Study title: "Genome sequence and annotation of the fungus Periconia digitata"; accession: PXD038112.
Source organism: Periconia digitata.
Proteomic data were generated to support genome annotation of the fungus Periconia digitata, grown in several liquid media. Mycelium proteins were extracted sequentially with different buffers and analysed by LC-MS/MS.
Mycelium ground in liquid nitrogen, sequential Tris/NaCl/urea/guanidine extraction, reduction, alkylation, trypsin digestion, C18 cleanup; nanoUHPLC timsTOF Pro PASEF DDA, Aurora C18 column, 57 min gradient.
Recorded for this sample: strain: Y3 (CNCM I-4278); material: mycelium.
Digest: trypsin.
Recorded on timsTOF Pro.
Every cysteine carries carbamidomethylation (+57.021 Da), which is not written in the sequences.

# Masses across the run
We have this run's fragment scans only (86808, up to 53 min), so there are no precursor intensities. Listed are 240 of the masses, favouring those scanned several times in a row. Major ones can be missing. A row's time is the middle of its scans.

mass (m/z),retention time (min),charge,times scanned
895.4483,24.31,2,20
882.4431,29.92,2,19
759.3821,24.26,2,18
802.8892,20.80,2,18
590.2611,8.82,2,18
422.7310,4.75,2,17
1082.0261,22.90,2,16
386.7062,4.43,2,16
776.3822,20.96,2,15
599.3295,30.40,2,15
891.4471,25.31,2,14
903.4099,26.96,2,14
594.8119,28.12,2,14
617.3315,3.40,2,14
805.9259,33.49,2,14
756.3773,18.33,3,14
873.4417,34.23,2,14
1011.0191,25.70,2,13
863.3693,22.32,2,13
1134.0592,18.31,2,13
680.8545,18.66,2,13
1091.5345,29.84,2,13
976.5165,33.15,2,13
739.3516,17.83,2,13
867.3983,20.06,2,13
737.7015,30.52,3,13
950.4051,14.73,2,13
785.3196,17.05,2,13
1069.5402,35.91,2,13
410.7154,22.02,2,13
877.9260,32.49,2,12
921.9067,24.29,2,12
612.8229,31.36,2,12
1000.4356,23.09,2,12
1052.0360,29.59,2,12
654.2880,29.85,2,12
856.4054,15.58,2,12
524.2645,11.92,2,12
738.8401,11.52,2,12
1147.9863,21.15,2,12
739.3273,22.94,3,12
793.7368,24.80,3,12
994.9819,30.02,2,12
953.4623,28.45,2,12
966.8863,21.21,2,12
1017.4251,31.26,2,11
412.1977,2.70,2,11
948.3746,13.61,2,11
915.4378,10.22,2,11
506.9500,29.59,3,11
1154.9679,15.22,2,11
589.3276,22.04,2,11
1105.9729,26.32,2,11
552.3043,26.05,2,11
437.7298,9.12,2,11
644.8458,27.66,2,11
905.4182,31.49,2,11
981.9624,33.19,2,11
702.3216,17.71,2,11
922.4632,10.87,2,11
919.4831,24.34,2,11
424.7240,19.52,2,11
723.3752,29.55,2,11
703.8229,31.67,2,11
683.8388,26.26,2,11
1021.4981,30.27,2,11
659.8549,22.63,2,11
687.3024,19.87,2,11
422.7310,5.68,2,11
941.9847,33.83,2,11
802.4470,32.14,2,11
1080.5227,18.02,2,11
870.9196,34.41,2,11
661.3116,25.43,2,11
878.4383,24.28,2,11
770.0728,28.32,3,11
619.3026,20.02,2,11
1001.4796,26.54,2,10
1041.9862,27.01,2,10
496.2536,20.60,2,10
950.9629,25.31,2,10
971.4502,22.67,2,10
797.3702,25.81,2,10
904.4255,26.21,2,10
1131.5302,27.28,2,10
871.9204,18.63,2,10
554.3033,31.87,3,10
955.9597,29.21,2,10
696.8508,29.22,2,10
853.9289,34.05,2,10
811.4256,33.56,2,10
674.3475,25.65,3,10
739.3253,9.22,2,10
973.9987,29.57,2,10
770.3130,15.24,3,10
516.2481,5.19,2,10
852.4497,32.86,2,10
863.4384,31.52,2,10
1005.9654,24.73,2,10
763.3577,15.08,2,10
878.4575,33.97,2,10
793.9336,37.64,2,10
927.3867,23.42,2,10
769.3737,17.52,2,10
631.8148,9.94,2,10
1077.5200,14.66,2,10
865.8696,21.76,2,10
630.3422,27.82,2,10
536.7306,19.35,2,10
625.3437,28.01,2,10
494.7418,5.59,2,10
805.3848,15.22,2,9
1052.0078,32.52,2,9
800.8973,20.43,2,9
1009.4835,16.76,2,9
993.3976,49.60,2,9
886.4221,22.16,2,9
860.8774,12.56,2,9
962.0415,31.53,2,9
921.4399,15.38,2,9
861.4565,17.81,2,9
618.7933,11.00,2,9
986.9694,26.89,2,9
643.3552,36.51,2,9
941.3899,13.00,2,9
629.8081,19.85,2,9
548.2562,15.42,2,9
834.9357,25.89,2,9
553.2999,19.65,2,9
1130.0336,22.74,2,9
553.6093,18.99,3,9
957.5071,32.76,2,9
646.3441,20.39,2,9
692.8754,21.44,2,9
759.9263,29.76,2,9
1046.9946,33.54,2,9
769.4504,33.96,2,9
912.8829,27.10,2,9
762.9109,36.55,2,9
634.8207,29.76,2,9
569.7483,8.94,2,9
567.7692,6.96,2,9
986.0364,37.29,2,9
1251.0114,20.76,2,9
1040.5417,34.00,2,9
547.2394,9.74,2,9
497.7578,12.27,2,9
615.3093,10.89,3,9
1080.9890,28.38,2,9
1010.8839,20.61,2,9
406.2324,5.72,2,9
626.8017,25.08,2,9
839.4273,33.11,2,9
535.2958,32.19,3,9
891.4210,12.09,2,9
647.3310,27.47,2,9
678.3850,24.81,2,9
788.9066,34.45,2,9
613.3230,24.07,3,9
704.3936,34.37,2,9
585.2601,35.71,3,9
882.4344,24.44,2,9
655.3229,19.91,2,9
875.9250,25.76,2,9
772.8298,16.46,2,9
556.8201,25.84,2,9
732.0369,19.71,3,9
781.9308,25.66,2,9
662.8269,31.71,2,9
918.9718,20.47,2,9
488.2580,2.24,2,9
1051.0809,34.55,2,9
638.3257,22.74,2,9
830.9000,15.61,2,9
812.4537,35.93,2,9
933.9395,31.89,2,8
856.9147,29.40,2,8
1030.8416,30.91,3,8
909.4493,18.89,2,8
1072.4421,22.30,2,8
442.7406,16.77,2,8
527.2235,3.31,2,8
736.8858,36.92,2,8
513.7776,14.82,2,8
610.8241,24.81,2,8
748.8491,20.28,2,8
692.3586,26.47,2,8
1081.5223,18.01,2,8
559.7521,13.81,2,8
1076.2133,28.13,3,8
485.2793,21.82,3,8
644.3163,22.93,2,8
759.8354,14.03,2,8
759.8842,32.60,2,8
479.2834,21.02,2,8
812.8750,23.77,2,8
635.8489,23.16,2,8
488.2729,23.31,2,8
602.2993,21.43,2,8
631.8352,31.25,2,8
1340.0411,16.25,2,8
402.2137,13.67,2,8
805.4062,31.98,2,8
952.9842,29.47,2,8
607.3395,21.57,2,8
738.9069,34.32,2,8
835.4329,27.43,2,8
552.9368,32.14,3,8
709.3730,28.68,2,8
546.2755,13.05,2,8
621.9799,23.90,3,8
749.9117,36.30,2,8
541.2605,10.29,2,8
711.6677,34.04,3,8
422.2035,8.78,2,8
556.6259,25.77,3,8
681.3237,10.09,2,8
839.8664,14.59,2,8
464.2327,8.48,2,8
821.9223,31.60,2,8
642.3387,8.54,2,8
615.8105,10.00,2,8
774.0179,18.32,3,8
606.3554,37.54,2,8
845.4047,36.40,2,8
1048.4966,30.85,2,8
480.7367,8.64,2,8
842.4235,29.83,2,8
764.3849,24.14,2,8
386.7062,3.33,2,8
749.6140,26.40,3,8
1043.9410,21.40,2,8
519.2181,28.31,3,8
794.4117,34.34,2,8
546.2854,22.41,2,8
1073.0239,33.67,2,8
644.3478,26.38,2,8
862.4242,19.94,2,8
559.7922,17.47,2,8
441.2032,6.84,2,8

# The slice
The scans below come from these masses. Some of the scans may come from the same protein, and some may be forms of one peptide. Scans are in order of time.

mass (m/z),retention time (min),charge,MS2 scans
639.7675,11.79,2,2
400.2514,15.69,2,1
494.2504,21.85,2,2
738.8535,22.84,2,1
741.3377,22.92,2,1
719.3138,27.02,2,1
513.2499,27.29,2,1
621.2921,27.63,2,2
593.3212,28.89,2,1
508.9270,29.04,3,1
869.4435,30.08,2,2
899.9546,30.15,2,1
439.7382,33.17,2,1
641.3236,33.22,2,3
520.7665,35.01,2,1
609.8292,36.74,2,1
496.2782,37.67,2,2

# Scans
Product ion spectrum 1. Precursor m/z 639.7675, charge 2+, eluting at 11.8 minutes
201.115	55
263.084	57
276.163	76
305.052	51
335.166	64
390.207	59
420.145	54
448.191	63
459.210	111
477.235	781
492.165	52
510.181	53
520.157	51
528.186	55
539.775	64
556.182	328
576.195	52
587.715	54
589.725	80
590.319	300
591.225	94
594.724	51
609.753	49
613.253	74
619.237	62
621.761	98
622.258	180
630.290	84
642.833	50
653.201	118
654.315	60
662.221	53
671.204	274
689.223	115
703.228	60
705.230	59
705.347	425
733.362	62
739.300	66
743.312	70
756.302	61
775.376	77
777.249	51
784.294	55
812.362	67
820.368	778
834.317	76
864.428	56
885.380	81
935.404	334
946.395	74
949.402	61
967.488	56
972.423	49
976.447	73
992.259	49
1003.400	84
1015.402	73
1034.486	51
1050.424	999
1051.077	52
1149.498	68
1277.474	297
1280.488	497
Peak identities: 276.163 y2, 390.207 y3, 477.235 y4, 590.319 y5, 705.347 y6, 820.368 y7, 935.404 y8, 1050.424 y9, 1149.498 y10, 689.223 b6, 1003.400 b9, 459.210 y8-H2O^2, 556.182 b5-H2O, 671.204 b6-H2O, 784.294 b7-H2O
Potential peptides:
1. EVDDDDISNTR: confident

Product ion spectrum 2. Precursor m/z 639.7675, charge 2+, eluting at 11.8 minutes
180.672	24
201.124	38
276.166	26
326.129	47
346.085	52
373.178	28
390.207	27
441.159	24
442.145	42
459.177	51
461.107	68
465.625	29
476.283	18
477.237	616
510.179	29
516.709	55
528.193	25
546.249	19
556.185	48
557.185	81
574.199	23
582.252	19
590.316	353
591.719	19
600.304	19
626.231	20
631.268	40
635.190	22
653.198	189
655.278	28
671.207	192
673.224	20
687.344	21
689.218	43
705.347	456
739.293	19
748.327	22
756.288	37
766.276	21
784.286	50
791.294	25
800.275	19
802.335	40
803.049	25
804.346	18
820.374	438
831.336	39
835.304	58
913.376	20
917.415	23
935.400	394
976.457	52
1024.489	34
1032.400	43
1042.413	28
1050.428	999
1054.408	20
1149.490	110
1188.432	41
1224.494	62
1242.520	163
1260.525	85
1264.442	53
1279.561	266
The same precursor as scan 1 and at about the same time. The peaks in common include that scan's y3, y4, y5, y6, y7, y8, y9 and y10.
Peak identities: 276.166 y2, 390.207 y3, 477.237 y4, 590.316 y5, 705.347 y6, 820.374 y7, 935.400 y8, 1050.428 y9, 1149.490 y10, 459.177 b4, 574.199 b5, 689.218 b6, 373.178 y3-NH3, 687.344 y6-H2O, 1032.400 y9-H2O, 516.709 y9-H2O^2, 326.129 b3-H2O, 441.159 b4-H2O, 556.185 b5-H2O, 671.207 b6-H2O, 784.286 b7-H2O, 201.124 a2, 631.268 precursor-NH3^2, 346.085 internal DDD
Potential peptides:
1. EVDDDDISNTR: confident

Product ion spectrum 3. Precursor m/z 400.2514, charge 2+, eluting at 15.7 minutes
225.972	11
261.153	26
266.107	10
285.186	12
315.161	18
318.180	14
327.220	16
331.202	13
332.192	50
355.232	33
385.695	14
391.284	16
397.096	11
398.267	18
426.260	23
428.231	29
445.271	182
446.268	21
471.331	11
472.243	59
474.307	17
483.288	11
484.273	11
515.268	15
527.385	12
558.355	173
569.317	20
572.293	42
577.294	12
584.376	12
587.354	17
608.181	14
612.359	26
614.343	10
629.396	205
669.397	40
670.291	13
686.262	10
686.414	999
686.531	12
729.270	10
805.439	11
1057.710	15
Peak identities: 261.153 y2, 332.192 y3, 445.271 y4, 558.355 y5, 629.396 y6, 686.414 y7, 355.232 b4, 315.161 y3-NH3, 612.359 y6-NH3, 669.397 y7-NH3
Potential peptides:
1. LGAILANK: confident

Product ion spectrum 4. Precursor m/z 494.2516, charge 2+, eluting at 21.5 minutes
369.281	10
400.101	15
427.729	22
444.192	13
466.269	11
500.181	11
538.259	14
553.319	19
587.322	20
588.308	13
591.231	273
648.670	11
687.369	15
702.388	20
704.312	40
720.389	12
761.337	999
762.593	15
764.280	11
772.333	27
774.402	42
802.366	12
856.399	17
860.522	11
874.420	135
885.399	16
Peak identities: 591.231 y5, 704.312 y6, 761.337 y7, 874.420 y8, 856.399 y8-H2O
Potential peptides:
1. LIGLGEDDR: confident

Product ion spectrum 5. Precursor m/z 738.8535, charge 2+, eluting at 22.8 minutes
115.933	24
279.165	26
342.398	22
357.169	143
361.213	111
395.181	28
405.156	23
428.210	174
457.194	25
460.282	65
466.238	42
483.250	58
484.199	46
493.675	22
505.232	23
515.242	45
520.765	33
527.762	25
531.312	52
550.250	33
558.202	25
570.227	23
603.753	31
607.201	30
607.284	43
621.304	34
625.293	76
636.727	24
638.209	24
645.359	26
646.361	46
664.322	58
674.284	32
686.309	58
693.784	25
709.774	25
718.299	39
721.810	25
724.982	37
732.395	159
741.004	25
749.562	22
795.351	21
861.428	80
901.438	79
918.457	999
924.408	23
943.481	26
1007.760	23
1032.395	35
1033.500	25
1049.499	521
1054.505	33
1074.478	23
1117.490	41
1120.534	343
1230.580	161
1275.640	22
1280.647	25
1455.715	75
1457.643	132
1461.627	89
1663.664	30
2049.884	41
Peak identities: 361.213 y3, 460.282 y4, 531.312 y5, 645.359 y6, 732.395 y7, 861.428 y8, 918.457 y9, 1049.499 y10, 1120.534 y11, 357.169 b3, 428.210 b4, 901.438 y9-NH3, 1230.580 y12-H2O
Potential peptides:
1. DLQAMGESNAVVSR: confident

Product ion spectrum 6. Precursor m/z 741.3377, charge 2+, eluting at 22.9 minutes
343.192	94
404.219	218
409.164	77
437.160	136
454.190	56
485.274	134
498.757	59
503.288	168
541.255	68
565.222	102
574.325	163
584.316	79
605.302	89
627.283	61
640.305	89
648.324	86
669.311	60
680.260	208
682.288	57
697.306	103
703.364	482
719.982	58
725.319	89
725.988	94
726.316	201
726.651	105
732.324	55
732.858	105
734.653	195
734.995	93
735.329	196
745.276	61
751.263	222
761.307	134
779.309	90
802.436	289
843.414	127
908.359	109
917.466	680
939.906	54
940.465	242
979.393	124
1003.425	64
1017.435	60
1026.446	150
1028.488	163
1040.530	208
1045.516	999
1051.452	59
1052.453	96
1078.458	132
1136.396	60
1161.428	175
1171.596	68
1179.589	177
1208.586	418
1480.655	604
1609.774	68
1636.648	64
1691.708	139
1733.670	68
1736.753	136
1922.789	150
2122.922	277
Peak identities: 404.219 y4, 503.288 y5, 574.325 y6, 703.364 y7, 802.436 y8, 917.466 y9, 1045.516 y10, 1208.586 y11, 640.305 y12^2, 437.160 b4, 565.222 b5, 680.260 b6, 779.309 b7, 908.359 b8, 979.393 b9, 1078.458 b10, 485.274 y5-H2O, 1028.488 y10-NH3, 761.307 b7-H2O, 732.324 precursor-H2O^2
Potential peptides:
1. DSAYQDVEAVGATR: confident

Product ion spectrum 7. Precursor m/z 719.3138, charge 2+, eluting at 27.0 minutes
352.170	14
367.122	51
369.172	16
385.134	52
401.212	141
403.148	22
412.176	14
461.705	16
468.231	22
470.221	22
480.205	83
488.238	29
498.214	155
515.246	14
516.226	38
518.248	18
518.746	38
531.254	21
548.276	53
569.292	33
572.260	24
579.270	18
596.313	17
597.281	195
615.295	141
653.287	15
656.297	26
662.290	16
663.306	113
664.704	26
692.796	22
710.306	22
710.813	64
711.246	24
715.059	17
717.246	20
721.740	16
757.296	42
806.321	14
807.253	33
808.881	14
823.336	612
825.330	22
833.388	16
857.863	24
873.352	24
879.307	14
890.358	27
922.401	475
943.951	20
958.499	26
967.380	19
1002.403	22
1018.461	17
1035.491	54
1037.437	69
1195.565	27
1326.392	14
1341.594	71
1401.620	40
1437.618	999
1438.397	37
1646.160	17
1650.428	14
Peak identities: 401.212 y3, 548.276 y4, 663.306 y5, 823.336 y6, 412.176 y6^2, 922.401 y7, 461.705 y7^2, 1035.491 y8, 518.248 y8^2, 597.281 y10^2, 403.148 b4, 516.226 b5, 615.295 b6, 890.358 b8, 531.254 y4-NH3, 806.321 y6-NH3, 1018.461 y8-NH3, 385.134 b4-H2O, 498.214 b5-H2O, 710.306 precursor-H2O^2, 710.813 precursor-NH3^2, 1437.618 precursor
Potential peptides:
1. EDGTLVCDFPER: confident

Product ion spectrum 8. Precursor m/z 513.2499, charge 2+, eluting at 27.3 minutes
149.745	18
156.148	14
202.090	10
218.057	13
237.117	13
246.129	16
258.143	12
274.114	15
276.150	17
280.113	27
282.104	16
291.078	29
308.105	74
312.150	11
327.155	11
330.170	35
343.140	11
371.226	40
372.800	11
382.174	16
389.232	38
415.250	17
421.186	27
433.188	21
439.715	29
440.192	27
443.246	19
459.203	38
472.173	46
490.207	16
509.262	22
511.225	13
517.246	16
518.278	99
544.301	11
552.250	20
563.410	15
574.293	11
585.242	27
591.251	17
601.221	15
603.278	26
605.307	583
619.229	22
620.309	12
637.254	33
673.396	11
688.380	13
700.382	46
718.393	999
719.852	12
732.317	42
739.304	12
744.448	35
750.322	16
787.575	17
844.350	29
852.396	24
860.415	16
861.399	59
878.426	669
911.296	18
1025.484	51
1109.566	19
Peak identities: 276.150 y2, 389.232 y3, 518.278 y4, 605.307 y5, 718.393 y6, 878.426 y7, 439.715 y7^2, 308.105 b2, 421.186 b3, 637.254 b5, 258.143 y2-H2O, 371.226 y3-H2O, 700.382 y6-H2O, 860.415 y7-H2O, 861.399 y7-NH3, 490.207 b4-H2O, 280.113 a2, 1025.484 precursor, 443.246 internal LSEL, 459.203 internal SELE
Potential peptides:
1. FCLSELEK: confident

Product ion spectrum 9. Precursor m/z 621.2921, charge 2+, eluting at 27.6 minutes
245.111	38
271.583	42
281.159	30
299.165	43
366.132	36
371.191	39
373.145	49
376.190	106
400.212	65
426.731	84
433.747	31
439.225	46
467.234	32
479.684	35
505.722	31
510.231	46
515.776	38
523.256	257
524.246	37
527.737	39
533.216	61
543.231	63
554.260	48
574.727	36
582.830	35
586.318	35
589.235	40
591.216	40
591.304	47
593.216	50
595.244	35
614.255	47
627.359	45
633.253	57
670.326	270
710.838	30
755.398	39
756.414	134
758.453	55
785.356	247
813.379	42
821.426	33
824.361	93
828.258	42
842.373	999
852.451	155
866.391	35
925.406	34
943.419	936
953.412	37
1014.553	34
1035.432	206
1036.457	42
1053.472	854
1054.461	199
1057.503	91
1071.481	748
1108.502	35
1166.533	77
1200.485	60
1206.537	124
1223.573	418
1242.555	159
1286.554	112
Peak identities: 376.190 y4, 523.256 y5, 670.326 y6, 785.356 y7, 842.373 y8, 943.419 y9, 1071.481 y10, 299.165 b3, 400.212 b4, 866.391 b8, 824.361 y8-H2O, 925.406 y9-H2O, 1053.472 y10-H2O, 1054.461 y10-NH3, 527.737 y10-NH3^2, 1166.533 y11-H2O, 281.159 b3-H2O, 439.225 b5-H2O, 554.260 b6-H2O
Potential peptides:
1. GLQTGDFFGSGR: confident

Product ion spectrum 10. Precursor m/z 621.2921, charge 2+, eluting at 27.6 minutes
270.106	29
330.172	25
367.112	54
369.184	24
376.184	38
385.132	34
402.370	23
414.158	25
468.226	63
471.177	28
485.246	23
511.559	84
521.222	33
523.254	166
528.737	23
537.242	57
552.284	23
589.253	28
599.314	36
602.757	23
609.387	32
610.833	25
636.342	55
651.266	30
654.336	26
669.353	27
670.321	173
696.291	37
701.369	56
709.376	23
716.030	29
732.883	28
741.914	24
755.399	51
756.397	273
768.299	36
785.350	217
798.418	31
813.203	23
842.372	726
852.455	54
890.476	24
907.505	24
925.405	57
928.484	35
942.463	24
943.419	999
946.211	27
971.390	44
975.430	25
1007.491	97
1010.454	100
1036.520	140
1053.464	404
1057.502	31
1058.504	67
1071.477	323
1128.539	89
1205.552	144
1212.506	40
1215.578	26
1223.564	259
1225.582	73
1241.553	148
The same precursor as scan 9 and at about the same time. Recurring here: that scan's y5, y6, y7, y8, y9 and y10.
Peak identities: 523.254 y5, 670.321 y6, 785.350 y7, 842.372 y8, 943.419 y9, 1071.477 y10, 1010.454 b10, 925.405 y9-H2O, 1053.464 y10-H2O
Potential peptides:
1. GLQTGDFFGSGR: confident

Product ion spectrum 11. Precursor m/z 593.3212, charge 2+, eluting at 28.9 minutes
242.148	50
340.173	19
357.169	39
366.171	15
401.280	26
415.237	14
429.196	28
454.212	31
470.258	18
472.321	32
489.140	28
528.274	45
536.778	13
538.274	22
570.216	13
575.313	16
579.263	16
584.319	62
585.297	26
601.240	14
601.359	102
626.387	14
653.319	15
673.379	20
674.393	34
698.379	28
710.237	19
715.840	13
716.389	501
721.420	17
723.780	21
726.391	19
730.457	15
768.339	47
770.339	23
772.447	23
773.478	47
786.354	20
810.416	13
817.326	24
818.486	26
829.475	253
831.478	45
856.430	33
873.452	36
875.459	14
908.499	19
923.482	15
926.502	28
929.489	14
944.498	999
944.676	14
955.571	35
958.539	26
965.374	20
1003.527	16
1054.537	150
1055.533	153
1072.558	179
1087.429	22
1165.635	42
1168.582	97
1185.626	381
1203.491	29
Peak identities: 401.280 y3, 472.321 y4, 601.359 y5, 716.389 y6, 829.475 y7, 415.237 y7^2, 944.498 y8, 1072.558 y9, 536.778 y9^2, 242.148 b2, 357.169 b3, 470.258 b4, 698.379 y6-H2O, 926.502 y8-H2O, 1054.537 y9-H2O, 1055.533 y9-NH3, 528.274 y9-NH3^2, 768.339 b7-NH3, 584.319 precursor-H2O^2, 429.196 internal IDEA
Potential peptides:
1. IQDIDEAILR: confident

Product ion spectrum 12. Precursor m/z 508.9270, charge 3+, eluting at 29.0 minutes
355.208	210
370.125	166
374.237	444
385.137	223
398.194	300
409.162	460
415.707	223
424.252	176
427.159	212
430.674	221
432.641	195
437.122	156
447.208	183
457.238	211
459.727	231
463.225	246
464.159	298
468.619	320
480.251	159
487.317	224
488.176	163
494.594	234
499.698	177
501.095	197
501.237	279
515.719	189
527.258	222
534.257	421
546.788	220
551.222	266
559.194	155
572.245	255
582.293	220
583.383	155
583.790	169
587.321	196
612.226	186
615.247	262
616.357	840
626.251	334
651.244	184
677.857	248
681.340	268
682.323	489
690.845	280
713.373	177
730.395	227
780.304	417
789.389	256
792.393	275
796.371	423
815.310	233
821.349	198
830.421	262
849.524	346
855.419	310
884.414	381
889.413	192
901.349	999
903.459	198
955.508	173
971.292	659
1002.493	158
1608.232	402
Peak identities: 374.237 y3, 487.317 y4, 616.357 y5, 730.395 y6, 534.257 b5, 681.340 b6, 398.194 b7^2, 713.373 y6-NH3
Potential peptides:
1. DAHLPFNNEINIK: confident

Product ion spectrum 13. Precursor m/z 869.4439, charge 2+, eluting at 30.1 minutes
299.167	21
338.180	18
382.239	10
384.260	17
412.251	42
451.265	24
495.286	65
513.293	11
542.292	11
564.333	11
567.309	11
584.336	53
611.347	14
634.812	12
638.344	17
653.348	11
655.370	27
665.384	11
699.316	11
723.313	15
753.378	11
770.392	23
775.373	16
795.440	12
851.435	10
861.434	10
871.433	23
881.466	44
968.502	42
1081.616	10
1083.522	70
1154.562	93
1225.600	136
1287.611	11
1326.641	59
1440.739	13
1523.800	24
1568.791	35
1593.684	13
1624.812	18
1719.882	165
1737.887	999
Peak identities: 338.180 y2, 451.265 y3, 665.384 y5, 881.466 y7, 968.502 y8, 1083.522 y9, 1154.562 y10, 1225.600 y11, 1326.641 y12, 1624.812 y15, 299.167 b3, 412.251 b4, 513.293 b5, 584.336 b6, 655.370 b7, 770.392 b8, 1287.611 b13, 495.286 b5-H2O, 567.309 b6-NH3, 638.344 b7-NH3, 753.378 b8-NH3, 384.260 a4, 1737.887 precursor
Potential peptides:
1. IGQLTAADSSETLLYR: confident

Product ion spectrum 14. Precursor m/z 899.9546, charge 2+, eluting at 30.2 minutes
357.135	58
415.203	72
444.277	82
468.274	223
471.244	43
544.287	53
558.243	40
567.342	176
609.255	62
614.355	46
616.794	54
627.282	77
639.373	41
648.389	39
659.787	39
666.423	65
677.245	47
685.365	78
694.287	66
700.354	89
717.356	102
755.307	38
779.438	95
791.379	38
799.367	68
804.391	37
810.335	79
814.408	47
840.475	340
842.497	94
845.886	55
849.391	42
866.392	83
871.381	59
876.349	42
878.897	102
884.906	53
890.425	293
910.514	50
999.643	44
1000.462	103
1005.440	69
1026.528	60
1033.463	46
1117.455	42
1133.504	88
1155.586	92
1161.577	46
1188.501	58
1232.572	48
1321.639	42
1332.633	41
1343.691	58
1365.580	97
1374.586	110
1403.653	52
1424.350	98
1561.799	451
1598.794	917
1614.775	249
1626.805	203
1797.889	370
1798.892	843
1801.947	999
Peak identities: 890.425 y8, 1005.440 y9, 1133.504 y10, 1232.572 y11, 616.794 y11^2, 1598.794 y15, 468.274 b5, 567.342 b6, 666.423 b7, 558.243 y10-H2O^2, 791.379 y15-NH3^2
Potential peptides:
1. SLPVAVVQDSSPEDLSR: possible

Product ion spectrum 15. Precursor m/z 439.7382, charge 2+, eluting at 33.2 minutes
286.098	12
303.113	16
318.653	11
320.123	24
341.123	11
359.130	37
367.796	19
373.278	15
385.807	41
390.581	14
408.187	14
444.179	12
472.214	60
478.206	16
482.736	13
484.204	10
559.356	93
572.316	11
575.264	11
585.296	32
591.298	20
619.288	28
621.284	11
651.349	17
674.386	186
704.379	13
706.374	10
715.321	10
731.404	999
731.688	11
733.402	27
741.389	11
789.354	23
Peak identities: 373.278 y3, 559.356 y4, 674.386 y5, 731.404 y6, 320.123 b3, 619.288 b5, 472.214 internal GDWL
Potential peptides:
1. FGDWLLK: confident

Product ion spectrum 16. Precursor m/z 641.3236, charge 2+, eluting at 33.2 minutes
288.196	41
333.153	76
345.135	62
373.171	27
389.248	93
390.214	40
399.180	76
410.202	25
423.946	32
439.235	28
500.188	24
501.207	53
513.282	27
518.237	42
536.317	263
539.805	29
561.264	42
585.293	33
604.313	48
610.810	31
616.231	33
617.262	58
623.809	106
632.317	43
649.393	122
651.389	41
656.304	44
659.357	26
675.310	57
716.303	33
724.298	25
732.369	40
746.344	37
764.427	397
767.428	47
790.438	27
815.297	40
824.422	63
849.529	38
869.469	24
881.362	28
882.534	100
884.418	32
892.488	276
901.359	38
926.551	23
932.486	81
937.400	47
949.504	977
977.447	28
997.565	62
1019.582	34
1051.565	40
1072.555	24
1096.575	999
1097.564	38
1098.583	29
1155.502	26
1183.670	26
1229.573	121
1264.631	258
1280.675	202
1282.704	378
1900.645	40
Peak identities: 389.248 y3, 536.317 y4, 649.393 y5, 764.427 y6, 892.488 y7, 949.504 y8, 1096.575 y9, 333.153 b3, 518.237 b5, 746.344 b7, 932.486 y8-NH3, 604.313 y10-NH3^2, 501.207 b5-NH3, 616.231 b6-NH3, 977.447 b9-NH3, 632.317 precursor-H2O^2
Potential peptides:
1. GQFGQDLFTIR: probable

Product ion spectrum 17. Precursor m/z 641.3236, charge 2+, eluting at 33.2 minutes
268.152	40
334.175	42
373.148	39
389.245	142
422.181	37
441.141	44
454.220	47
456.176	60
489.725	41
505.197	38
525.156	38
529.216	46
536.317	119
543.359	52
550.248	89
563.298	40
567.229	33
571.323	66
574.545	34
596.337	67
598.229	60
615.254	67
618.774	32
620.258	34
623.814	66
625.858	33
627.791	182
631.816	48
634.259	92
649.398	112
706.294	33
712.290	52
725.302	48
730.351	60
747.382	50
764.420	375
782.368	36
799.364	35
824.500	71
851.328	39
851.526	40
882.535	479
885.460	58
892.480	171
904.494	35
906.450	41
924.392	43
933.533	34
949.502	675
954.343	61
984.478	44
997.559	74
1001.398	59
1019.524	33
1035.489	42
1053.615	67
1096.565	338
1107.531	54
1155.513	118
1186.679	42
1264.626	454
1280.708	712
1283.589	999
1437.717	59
The same precursor as scan 16 and at about the same time. Shared peaks include that scan's y3, y4, y5, y6, y7, y8 and y9.
Peak identities: 389.245 y3, 536.317 y4, 649.398 y5, 764.420 y6, 892.480 y7, 949.502 y8, 1096.565 y9, 1107.531 b10, 747.382 y6-NH3, 373.148 b4-NH3, 615.254 b6-H2O
Potential peptides:
1. GQFGQDLFTIR: probable

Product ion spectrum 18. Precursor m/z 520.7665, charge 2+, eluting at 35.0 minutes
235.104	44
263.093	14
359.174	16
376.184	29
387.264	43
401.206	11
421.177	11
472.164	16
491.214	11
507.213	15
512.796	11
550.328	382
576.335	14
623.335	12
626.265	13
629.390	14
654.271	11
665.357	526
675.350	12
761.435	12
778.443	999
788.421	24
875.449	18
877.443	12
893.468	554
Peak identities: 387.264 y3, 550.328 y4, 665.357 y5, 778.443 y6, 893.468 y7, 376.184 b3, 491.214 b4, 654.271 b5, 875.449 y7-H2O, 235.104 a2
Potential peptides:
1. FDLDYLVR: confident

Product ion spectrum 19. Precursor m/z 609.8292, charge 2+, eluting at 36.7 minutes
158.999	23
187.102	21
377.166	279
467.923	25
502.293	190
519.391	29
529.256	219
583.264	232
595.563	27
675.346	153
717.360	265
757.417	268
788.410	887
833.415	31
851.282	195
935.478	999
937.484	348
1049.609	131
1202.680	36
Peak identities: none made
Potential peptides: unidentified

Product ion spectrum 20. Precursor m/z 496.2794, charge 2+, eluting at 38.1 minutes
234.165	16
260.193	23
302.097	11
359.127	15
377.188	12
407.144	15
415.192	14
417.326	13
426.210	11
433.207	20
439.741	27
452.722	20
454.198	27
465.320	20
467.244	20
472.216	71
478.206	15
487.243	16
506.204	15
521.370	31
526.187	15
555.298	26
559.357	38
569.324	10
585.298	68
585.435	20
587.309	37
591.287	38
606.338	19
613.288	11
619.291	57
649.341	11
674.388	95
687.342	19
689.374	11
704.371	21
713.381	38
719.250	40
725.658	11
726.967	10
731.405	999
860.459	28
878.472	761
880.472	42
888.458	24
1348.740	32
Against scan 15, this peptide measures about 113.08 Da heavier. Recurring here: that scan's y4, y5 and y6. Moved by the same mass: scan 15's b3 to 433.207 (b4 here).
Peak identities: 260.193 y2, 559.357 y4, 674.388 y5, 731.405 y6, 878.472 y7, 439.741 y7^2, 433.207 b4, 619.291 b5, 860.459 y7-H2O, 415.192 b4-H2O, 591.287 a5, 472.216 internal GDWL, 506.204 internal FGDW
Potential peptides:
1. LFGDWLLK: confident

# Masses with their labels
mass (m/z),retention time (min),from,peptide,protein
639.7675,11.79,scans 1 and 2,EVDDDDISNTR,AAA+ ATPase domain-containing protein (A0A9W4UJK0)
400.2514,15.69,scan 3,LGAILANK,AAA+ ATPase domain-containing protein (A0A9W4UJK0)
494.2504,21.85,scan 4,LIGLGEDDR,Proteasome inhibitor PI31 subunit (A0A9W4XEM3)
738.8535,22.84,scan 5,DLQAMGESNAVVSR,Methyltransferase type 11 domain-containing protein (A0A9W4UCG1)
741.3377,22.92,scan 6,DSAYQDVEAVGATR,AAA+ ATPase domain-containing protein (A0A9W4UJK0)
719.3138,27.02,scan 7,EDGTLVCDFPER,Phospholipid/glycerol acyltransferase domain-containing protein (A0A9W4XIK2)
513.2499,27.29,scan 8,FCLSELEK,Phospholipid/glycerol acyltransferase domain-containing protein (A0A9W4XIK2)
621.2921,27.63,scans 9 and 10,GLQTGDFFGSGR,AAA+ ATPase domain-containing protein (A0A9W4UJK0)
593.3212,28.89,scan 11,IQDIDEAILR,AAA+ ATPase domain-containing protein (A0A9W4UJK0)
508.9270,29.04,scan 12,DAHLPFNNEINIK,Methyltransferase type 11 domain-containing protein (A0A9W4UCG1)
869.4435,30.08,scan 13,IGQLTAADSSETLLYR,Methyltransferase type 11 domain-containing protein (A0A9W4UCG1)
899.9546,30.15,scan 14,SLPVAVVQDSSPEDLSR (uncertain),"Proteasome inhibitor PI31 subunit (A0A9W4XEM3), if the peptide is right"
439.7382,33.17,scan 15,FGDWLLK,Phospholipid/glycerol acyltransferase domain-containing protein (A0A9W4XIK2)
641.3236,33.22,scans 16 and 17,GQFGQDLFTIR,Phospholipid/glycerol acyltransferase domain-containing protein (A0A9W4XIK2)
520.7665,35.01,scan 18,FDLDYLVR,AAA+ ATPase domain-containing protein (A0A9W4UJK0)
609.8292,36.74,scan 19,no label,-
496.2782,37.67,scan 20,LFGDWLLK,Phospholipid/glycerol acyltransferase domain-containing protein (A0A9W4XIK2)

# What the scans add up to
- Scans 1, 2, 3, 6, 9, 10, 11 and 18: 6 peptides of AAA+ ATPase domain-containing protein (PDIGIT_LOCUS10243, A0A9W4UJK0). These scans cover residues 58-65, 280-289, 323-330, 376-387, 391-401 and 429-442 of its 442 residues.
- Scans 5, 12 and 13: 3 peptides of Methyltransferase type 11 domain-containing protein (PDIGIT_LOCUS6180, A0A9W4UCG1). These scans cover residues 117-145 and 267-280 of its 357 residues.
- Scans 7, 8, 15, 16, 17 and 20: 5 peptides of Phospholipid/glycerol acyltransferase domain-containing protein (PDIGIT_LOCUS6312, A0A9W4XIK2). These scans cover residues 138-149, 283-290, 308-318 and 349-356 of its 439 residues.